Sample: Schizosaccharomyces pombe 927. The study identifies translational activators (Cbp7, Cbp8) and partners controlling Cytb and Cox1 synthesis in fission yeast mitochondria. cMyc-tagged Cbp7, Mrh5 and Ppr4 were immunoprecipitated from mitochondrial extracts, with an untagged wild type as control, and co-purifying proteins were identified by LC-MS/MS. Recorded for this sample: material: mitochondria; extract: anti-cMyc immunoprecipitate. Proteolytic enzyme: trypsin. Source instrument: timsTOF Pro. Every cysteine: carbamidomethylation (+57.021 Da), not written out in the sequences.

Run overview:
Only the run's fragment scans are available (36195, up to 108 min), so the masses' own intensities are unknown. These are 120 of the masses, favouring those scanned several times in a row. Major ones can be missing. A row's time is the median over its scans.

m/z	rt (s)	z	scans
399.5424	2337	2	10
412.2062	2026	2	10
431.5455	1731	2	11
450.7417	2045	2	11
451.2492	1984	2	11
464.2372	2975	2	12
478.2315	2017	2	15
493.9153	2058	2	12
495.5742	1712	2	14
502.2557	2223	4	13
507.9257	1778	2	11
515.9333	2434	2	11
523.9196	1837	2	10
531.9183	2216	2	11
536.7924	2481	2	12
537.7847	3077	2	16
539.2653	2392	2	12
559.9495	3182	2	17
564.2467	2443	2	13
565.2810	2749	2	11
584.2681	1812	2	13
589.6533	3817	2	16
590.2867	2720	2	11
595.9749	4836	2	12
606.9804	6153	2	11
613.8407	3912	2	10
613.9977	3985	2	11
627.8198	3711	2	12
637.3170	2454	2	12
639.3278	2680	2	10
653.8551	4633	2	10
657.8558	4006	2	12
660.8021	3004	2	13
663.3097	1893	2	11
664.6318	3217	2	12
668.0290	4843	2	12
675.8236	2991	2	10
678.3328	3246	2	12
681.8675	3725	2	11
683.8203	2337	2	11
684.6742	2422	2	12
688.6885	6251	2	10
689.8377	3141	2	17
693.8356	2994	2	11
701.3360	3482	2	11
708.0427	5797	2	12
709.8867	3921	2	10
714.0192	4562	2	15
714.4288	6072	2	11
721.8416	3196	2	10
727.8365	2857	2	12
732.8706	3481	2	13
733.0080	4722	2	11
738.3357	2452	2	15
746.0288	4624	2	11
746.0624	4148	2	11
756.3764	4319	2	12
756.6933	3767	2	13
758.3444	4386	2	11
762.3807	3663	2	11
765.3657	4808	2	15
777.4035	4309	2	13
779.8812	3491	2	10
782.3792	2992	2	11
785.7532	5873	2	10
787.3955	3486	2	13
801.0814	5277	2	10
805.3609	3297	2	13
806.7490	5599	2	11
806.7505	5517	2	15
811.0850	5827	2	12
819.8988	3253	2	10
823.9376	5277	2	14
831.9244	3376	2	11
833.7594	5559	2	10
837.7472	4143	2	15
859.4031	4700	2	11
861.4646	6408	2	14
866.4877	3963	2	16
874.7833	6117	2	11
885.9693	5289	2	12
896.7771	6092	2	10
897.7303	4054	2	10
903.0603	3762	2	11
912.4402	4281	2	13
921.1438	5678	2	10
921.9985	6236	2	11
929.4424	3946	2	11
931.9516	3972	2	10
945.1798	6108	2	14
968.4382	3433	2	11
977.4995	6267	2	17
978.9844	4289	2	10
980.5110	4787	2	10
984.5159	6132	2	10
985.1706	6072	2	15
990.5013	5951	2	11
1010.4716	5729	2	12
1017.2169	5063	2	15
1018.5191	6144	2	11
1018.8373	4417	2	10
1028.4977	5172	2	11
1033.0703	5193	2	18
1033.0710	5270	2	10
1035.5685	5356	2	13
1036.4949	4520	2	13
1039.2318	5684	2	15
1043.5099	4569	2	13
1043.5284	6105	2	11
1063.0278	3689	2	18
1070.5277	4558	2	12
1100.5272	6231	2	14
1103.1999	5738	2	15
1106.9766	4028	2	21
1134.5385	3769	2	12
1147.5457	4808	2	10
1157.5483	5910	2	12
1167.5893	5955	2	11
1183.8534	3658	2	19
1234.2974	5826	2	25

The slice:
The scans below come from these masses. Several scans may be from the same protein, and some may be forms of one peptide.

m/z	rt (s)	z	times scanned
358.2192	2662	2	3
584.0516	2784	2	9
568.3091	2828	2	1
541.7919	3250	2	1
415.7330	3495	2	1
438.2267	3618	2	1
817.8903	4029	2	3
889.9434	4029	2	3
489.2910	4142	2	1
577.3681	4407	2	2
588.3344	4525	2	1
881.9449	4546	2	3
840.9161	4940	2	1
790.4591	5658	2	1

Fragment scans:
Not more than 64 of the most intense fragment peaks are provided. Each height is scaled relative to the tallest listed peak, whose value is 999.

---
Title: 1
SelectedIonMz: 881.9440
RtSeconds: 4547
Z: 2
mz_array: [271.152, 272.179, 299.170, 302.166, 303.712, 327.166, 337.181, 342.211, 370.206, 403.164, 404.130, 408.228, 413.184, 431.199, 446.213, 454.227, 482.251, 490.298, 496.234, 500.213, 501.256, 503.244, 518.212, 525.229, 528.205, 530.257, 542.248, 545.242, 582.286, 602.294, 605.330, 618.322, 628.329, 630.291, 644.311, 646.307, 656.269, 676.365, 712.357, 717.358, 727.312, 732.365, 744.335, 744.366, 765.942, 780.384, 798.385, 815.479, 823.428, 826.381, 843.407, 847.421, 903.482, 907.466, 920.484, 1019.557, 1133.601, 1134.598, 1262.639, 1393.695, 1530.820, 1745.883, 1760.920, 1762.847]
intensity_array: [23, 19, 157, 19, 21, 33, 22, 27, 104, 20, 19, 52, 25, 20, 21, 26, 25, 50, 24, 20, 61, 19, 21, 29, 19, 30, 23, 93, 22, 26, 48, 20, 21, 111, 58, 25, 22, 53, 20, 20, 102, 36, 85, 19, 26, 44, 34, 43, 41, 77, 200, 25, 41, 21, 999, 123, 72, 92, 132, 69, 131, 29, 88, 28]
Proposed peptide: AQVAMENVPFADTTIR
Reliability: 99%
From: Rpb7-binding protein seb1 (seb1, Q9UTE3)
Labelled peaks: 299.170 is b3+; 370.206 is b4+; 431.199 is int VAME; 490.298 is y4+; 501.256 is b5+; 602.294 is a6+; 605.330 is y5+; 630.291 is b6+; 676.365 is y6+; 727.312 is b7-NH3+; 744.335 is b7+; 823.428 is y7+; 826.381 is b8-NH3+; 843.407 is b8+; 920.484 is y8+; 1019.557 is y9+; 1133.601 is y10+; 1134.598 is y10+ 13C; 1262.639 is y11+; 1393.695 is y12+

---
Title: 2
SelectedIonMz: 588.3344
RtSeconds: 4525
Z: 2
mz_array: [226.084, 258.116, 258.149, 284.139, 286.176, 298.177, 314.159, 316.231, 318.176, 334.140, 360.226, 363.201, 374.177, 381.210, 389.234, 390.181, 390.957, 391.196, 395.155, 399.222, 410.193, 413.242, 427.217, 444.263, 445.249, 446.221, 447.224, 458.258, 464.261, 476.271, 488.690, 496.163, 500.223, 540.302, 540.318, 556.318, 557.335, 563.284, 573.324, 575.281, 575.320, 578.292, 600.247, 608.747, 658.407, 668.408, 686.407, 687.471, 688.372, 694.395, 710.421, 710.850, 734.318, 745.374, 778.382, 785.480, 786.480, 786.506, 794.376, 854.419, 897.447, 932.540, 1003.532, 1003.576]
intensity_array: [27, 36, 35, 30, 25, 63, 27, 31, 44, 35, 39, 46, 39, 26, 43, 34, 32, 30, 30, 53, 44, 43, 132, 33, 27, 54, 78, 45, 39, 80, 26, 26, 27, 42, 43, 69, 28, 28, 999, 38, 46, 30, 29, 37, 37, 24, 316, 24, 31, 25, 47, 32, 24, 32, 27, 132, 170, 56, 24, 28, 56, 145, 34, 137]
Proposed peptide: TAAFVIPSLEK
Reliability: 99%
From: Putative ATP-dependent RNA helicase ste13 (ste13, Q09181)
Labelled peaks: 258.149 is y2-H2O+; 298.177 is int IPS; 360.226 is int FVI; 363.201 is a4+; 389.234 is y3+; 391.196 is b4+; 427.217 is int PSLE; 458.258 is y4-H2O+; 476.271 is y4+; 573.324 is y5+; 686.407 is y6+; 785.480 is y7+; 932.540 is y8+; 1003.576 is y9+

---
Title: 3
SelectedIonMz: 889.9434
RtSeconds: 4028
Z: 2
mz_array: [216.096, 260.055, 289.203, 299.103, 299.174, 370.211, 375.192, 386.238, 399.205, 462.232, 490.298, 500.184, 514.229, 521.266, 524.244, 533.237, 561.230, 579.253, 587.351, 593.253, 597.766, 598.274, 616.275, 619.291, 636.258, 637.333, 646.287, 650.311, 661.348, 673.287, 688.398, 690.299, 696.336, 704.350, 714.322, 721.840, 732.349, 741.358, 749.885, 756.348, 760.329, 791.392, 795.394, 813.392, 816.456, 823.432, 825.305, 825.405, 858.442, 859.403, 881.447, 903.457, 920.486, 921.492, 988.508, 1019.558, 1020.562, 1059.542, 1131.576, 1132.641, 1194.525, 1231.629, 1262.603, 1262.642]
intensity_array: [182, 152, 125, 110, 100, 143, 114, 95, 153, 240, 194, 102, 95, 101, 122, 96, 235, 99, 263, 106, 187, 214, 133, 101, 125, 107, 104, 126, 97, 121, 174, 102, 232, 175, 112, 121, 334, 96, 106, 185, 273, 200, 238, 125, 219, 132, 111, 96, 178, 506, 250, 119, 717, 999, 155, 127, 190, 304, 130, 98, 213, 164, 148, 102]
Against scan 1, this peptide measures about 16.00 Da heavier. Shared peaks include that scan's b3+, b4+, y4+, y7+, y8+, y9+ and y11+. Moved by the same mass: scan 1's b6+ to 646.287, b7+ to 760.329, b8+ to 859.403.
Proposed peptide: AQVAM(+15.99)ENVPFADTTIR
Reliability: 99%
From: Rpb7-binding protein seb1 (seb1, Q9UTE3)
Labelled peaks: 299.174 is b3+; 370.211 is b4+; 490.298 is y4+; 646.287 is b6+; 696.336 is y12-H2O++; 732.349 is y13-NH3++; 760.329 is b7+; 823.432 is y7+; 859.403 is b8+; 903.457 is y8-NH3+; 920.486 is y8+; 1019.558 is y9+; 1262.642 is y11+
Likely also present: SQVFSTAADGQTAVEIR (2+, m/z 890.45): 587.351 is y5+; 688.398 is y6+; 816.456 is y7+; 988.508 is y9+; 1059.542 is y10+; 1231.629 is y12+

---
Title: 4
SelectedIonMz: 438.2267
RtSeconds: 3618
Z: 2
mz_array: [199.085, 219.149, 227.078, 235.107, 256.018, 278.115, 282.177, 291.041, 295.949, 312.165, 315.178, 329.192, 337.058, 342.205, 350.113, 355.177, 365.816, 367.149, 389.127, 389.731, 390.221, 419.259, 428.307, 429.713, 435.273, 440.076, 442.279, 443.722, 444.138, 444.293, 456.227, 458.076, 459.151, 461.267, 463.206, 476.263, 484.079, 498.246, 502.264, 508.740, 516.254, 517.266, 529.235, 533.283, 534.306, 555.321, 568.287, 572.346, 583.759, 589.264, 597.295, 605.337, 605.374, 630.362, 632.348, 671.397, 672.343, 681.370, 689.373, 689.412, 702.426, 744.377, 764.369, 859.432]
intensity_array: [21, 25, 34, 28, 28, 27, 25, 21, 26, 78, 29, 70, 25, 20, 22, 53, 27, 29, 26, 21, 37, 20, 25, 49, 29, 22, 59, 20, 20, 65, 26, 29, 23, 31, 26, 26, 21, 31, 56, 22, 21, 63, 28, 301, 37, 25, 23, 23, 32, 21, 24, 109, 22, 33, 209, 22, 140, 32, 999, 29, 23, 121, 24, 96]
Proposed peptide: WGVGFGPR
Reliability: 99%
From: Rpb7-binding protein seb1 (seb1, Q9UTE3)
Labelled peaks: 312.165 is y3-NH3+; 315.178 is a3+; 329.192 is y3+; 429.713 is parent-NH3++; 476.263 is y4+; 516.254 is y5-NH3+; 533.283 is y5+; 632.348 is y6+; 672.343 is y7-NH3+; 689.373 is y7+

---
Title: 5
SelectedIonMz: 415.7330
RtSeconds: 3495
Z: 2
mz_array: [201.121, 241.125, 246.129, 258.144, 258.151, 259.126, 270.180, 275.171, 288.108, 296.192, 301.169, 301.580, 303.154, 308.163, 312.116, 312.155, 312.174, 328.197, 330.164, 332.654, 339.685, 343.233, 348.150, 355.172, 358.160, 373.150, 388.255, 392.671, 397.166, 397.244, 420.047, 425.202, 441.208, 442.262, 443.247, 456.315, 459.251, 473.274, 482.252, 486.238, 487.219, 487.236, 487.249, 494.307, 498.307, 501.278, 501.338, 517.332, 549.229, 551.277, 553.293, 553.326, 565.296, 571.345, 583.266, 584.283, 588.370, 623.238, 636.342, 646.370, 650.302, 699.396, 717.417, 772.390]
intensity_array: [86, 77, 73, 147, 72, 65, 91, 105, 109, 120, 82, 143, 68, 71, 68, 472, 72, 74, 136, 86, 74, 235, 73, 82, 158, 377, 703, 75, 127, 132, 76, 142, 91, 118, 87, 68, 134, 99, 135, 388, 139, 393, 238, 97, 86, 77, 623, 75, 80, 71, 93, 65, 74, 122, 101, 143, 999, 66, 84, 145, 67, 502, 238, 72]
Proposed peptide: (+42.01)-AESLIQK
Reliability: 99%
From: Putative ATP-dependent RNA helicase ste13 (ste13, Q09181)
Labelled peaks: 258.144 is y2-NH3+; 275.171 is y2+; 312.116 is b3-H2O+; 312.155 is int ESL-H2O; 330.164 is int ESL; 388.255 is y3+; 425.202 is b4-H2O+; 442.262 is int SLIQ; 443.247 is int ESLI; 501.338 is y4+; 571.345 is y5-NH3+; 588.370 is y5+; 699.396 is y6-H2O+; 717.417 is y6+

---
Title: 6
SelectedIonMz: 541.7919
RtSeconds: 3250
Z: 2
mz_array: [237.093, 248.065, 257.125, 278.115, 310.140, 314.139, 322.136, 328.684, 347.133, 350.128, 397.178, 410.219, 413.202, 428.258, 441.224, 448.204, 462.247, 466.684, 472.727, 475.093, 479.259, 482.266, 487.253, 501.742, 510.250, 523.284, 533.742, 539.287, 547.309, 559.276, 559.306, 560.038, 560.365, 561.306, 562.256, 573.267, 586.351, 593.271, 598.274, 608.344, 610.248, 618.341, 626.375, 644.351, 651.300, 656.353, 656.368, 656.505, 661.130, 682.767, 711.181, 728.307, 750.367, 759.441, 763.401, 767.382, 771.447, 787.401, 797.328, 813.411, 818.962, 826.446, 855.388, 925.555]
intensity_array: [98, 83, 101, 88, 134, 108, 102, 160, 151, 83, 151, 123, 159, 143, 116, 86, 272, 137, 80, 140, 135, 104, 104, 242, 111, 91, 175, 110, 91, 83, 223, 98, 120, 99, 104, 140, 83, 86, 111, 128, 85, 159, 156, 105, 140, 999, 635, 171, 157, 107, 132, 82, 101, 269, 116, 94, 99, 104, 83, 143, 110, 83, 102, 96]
Proposed peptide: DPTIPPDSIK
Reliability: 60%
From: Rpb7-binding protein seb1 (seb1, Q9UTE3), if the peptide is right
Labelled peaks: 314.139 is b3+; 328.684 is y6++; 462.247 is y4+; 559.306 is y5+; 656.368 is y6+

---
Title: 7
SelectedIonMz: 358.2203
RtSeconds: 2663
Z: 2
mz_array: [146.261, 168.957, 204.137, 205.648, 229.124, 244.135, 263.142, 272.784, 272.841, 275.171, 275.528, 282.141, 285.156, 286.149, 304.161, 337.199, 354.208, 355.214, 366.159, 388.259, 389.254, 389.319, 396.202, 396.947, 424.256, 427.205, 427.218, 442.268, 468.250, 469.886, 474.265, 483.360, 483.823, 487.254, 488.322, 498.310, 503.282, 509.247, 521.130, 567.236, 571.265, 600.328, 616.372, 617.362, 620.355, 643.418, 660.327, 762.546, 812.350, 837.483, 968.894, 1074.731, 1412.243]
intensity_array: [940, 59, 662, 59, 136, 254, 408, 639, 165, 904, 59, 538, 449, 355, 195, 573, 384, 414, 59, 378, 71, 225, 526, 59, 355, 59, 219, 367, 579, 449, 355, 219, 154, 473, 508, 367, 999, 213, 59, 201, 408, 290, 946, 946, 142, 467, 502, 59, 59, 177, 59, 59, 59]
Proposed peptide: VLDLAGK
Reliability: 99%
From: Putative ATP-dependent RNA helicase ste13 (ste13, Q09181)
Labelled peaks: 204.137 is y2+; 275.171 is y3+; 388.259 is y4+; 503.282 is y5+; 616.372 is y6+

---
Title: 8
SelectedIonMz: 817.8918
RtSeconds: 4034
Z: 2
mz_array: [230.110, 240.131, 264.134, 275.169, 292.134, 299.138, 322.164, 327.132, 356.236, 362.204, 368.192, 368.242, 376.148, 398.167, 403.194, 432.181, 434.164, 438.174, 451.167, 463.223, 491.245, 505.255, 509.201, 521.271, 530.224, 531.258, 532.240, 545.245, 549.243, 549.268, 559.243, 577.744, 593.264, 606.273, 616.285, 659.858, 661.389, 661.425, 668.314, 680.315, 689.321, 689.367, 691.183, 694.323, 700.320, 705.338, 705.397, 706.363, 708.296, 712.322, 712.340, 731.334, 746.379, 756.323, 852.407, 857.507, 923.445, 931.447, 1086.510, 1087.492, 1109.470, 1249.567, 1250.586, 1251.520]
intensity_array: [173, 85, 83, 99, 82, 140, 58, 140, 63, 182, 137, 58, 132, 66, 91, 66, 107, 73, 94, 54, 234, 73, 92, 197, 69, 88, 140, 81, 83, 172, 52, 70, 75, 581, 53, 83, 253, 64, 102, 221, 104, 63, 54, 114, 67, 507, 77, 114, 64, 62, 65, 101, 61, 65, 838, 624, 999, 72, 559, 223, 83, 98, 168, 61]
Proposed peptide: GVTQYYAFVDESQK
Reliability: 99%
From: Putative ATP-dependent RNA helicase ste13 (ste13, Q09181)
Labelled peaks: 240.131 is b3-H2O+; 275.169 is y2+; 299.138 is int YY-CO; 327.132 is int YY; 362.204 is y3+; 368.192 is b4-H2O+; 491.245 is y4+; 521.271 is a5+; 531.258 is b5-H2O+; 532.240 is b5-NH3+; 549.268 is b5+; 606.273 is y5+; 616.285 is y10-H2O++; 680.315 is y11-H2O++; 689.321 is y11++; 694.323 is b6-H2O+; 705.338 is y6+; 712.322 is b6+; 731.334 is y12-NH3++; 852.407 is y7+; 923.445 is y8+; 1086.510 is y9+; 1249.567 is y10+

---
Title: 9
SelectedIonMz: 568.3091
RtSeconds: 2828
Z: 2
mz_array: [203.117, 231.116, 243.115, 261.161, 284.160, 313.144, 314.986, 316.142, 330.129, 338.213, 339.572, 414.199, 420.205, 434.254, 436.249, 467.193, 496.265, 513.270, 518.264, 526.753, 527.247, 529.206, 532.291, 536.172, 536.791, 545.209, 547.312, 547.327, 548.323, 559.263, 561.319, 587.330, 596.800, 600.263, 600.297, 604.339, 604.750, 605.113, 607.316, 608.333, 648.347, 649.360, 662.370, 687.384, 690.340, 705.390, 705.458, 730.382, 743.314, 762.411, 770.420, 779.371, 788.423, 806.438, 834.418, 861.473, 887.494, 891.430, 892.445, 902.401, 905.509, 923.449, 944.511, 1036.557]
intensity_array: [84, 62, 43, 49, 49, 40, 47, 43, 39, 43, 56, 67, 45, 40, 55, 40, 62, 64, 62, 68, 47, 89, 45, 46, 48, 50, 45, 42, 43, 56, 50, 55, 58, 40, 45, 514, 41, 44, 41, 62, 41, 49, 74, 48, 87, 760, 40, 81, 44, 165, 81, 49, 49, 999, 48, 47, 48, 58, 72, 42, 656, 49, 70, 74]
Proposed peptide: VMVTTGGTTLR
Reliability: 99%
From: Putative ATP-dependent RNA helicase ste13 (ste13, Q09181)
Labelled peaks: 231.116 is b2+; 547.327 is y5+; 604.339 is y6+; 687.384 is y7-H2O+; 705.390 is y7+; 788.423 is y8-H2O+; 806.438 is y8+; 887.494 is y9-H2O+; 905.509 is y9+; 1036.557 is y10+

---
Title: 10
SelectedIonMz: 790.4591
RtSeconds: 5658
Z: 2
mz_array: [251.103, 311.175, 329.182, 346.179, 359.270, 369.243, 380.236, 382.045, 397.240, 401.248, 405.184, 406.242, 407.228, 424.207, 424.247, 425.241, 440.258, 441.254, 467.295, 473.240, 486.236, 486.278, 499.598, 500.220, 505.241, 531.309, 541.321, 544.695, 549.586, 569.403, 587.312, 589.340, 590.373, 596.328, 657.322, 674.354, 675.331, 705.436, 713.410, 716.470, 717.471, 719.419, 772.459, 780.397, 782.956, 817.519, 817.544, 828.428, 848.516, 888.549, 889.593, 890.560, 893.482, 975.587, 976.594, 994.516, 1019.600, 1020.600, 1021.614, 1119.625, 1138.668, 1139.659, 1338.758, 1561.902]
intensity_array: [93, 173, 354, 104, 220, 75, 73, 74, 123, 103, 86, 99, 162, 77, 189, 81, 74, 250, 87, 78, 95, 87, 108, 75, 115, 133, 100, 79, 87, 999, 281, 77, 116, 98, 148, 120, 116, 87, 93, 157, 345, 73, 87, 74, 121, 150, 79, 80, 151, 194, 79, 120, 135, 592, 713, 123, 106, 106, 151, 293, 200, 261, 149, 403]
Proposed peptide: QISLYSATFPLIVK
Reliability: 99%
From: Putative ATP-dependent RNA helicase ste13 (ste13, Q09181)
Labelled peaks: 311.175 is b3-H2O+; 329.182 is b3+; 346.179 is int TFP; 359.270 is y3+; 425.241 is b4-NH3+; 569.403 is y5+; 587.312 is b5-H2O+; 674.354 is b6-H2O+; 675.331 is b6-NH3+; 716.470 is y6+; 817.519 is y7+; 888.549 is y8+; 975.587 is y9+; 976.594 is y9+ 13C; 1338.758 is y12+

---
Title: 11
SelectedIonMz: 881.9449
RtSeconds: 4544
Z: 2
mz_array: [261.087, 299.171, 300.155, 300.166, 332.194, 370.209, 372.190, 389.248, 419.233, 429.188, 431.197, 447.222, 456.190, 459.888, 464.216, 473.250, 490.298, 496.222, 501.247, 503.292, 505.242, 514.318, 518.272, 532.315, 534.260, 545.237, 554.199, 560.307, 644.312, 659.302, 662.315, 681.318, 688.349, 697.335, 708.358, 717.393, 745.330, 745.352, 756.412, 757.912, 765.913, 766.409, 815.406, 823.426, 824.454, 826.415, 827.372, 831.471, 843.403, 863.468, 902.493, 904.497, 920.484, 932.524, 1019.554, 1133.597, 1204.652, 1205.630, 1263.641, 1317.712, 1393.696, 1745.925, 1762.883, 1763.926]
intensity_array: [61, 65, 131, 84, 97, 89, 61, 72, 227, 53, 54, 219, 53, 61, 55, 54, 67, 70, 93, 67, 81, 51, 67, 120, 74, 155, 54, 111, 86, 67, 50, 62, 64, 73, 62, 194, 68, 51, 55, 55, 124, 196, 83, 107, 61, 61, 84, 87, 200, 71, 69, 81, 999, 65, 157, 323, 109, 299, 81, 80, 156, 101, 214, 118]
The same precursor as scan 1 and at about the same time. The peaks in common include that scan's b4+, b5+, b8+, y4+, y7+, y8+, y9+ and y10+.
Proposed peptide: AQVAMENVPFADTTIR
Reliability: 99%
From: Rpb7-binding protein seb1 (seb1, Q9UTE3)
Labelled peaks: 299.171 is b3+; 370.209 is b4+; 389.248 is y3+; 431.197 is int VAME; 473.250 is a5+; 490.298 is y4+; 501.247 is b5+; 815.406 is a8+; 823.426 is y7+; 843.403 is b8+; 920.484 is y8+; 1019.554 is y9+; 1133.597 is y10+; 1762.883 is parent+
Likely also present: LDAFIAGSGTGGTIAGISR (2+, m/z 882.47): 300.155 is b3+; 447.222 is b4+; 503.292 is y5+; 560.307 is b5+; 831.471 is y9+; 1317.712 is y15+

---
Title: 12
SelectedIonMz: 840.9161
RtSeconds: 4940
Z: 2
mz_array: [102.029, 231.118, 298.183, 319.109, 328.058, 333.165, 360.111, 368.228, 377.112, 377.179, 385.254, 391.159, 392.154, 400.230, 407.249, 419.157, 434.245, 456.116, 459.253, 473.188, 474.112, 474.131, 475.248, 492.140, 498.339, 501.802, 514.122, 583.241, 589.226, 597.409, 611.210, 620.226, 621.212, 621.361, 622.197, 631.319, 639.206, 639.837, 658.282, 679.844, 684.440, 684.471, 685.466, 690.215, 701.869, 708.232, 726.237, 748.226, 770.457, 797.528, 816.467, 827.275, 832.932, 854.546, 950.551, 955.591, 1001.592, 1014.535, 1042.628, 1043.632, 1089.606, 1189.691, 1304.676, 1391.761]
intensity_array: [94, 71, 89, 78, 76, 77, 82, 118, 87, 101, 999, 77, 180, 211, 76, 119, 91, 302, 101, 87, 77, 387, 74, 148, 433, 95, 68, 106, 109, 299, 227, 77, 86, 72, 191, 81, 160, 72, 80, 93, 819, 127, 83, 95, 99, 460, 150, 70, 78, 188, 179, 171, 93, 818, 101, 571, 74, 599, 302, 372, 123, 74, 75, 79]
Proposed peptide: ECSDFSTGISVIPIR
Reliability: 99%
From: Rpb7-binding protein seb1 (seb1, Q9UTE3)
Labelled peaks: 368.228 is y3-NH3+; 377.112 is b3+; 385.254 is y3+; 474.131 is b4-H2O+; 492.140 is b4+; 498.339 is y4+; 597.409 is y5+; 611.210 is a5+; 639.206 is b5+; 684.440 is y6+; 708.232 is b6-H2O+; 726.237 is b6+; 797.528 is y7+; 827.275 is b7+; 854.546 is y8+; 955.591 is y9+; 1042.628 is y10+; 1043.632 is y10+ 13C; 1189.691 is y11+; 1391.761 is y13+

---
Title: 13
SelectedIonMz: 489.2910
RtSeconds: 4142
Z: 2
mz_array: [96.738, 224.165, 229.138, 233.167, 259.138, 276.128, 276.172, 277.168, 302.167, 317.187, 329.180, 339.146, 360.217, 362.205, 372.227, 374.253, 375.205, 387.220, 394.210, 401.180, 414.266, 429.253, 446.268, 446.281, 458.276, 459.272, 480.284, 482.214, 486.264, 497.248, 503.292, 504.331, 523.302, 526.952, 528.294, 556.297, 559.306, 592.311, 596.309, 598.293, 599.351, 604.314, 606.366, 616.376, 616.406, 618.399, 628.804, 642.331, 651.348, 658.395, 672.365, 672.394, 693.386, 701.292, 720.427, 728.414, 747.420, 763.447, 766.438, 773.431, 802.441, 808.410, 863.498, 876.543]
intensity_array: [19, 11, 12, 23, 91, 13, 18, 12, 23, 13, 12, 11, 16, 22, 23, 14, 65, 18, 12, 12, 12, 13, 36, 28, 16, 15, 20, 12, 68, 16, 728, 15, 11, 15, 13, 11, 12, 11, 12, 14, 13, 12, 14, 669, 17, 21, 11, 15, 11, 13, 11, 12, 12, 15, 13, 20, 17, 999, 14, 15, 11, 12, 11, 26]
Proposed peptide: TLFLGGITR
Reliability: 99%
From: Rpb7-binding protein seb1 (seb1, Q9UTE3)
Labelled peaks: 259.138 is y2-NH3+; 329.180 is int GGIT; 362.205 is b3+; 372.227 is y3-NH3+; 429.253 is y4-NH3+; 446.268 is y4+; 480.284 is parent-H2O++; 486.264 is y5-NH3+; 503.292 is y5+; 599.351 is y6-NH3+; 616.376 is y6+; 763.447 is y7+; 876.543 is y8+

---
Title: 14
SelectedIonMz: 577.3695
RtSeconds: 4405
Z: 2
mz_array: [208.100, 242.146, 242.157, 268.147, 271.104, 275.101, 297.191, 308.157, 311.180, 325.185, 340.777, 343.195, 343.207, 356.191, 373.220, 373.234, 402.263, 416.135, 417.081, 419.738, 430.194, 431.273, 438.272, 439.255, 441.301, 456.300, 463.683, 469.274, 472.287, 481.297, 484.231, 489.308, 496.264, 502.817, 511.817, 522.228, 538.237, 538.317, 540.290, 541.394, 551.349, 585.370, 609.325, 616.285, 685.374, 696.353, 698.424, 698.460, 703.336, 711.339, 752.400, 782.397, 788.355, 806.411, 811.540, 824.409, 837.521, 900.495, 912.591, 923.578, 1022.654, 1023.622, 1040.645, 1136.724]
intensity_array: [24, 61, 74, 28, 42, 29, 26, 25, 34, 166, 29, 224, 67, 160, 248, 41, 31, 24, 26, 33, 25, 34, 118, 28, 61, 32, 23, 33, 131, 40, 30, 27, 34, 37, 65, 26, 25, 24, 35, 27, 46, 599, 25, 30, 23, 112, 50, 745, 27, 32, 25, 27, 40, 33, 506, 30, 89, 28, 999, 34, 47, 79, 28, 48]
Proposed peptide: IQTLILVPTR
Reliability: 99%
From: Putative ATP-dependent RNA helicase ste13 (ste13, Q09181)
Labelled peaks: 242.146 is b2+; 325.185 is b3-H2O+; 343.195 is b3+; 356.191 is y3-NH3+; 373.220 is y3+; 438.272 is b4-H2O+; 439.255 is b4-NH3+; 472.287 is y4+; 511.817 is y9-H2O++; 551.349 is b5-H2O+; 585.370 is y5+; 698.460 is y6+; 811.540 is y7+; 912.591 is y8+; 1023.622 is y9-NH3+; 1040.645 is y9+

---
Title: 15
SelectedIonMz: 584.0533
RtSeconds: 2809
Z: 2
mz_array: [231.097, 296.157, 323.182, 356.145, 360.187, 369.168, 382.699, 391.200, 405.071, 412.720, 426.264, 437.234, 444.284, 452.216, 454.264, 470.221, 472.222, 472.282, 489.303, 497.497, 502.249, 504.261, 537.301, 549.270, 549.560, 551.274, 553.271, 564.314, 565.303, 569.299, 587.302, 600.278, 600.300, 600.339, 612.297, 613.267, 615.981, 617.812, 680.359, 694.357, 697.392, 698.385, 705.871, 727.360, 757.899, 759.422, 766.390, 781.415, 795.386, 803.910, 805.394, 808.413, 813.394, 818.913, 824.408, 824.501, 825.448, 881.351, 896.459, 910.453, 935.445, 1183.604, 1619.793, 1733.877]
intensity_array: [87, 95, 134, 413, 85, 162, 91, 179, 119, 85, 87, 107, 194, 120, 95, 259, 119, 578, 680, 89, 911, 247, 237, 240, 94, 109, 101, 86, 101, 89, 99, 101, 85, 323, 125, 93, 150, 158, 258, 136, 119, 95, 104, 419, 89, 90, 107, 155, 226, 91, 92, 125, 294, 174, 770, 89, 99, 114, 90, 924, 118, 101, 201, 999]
Proposed peptide: none found

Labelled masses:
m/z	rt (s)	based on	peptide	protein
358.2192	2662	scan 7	VLDLAGK	ste13
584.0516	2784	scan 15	not assigned	-
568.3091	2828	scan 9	VMVTTGGTTLR	ste13
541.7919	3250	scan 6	DPTIPPDSIK (uncertain)	seb1, if the peptide is right
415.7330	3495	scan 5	(+42.01)-AESLIQK	ste13
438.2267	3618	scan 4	WGVGFGPR	seb1
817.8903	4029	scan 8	GVTQYYAFVDESQK	ste13
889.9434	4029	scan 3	AQVAM(+15.99)ENVPFADTTIR	seb1
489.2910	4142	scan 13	TLFLGGITR	seb1
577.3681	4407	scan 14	IQTLILVPTR	ste13
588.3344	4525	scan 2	TAAFVIPSLEK	ste13
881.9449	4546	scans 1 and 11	AQVAMENVPFADTTIR	seb1
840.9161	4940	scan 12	ECSDFSTGISVIPIR	seb1
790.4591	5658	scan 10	QISLYSATFPLIVK	ste13

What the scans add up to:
- Scans 1, 3, 4, 11, 12 and 13: 4 peptides of Rpb7-binding protein seb1 (seb1, Q9UTE3). These scans cover residues 407-415, 457-472 and 475-497 of its 620 residues. Scan 6 may belong here too.
- Scans 2, 5, 7, 8, 9, 10 and 14: 7 peptides of Putative ATP-dependent RNA helicase ste13 (ste13, Q09181). These scans cover residues 2-8, 95-105, 113-122, 143-153, 173-179, 219-232 and 255-268 of its 485 residues.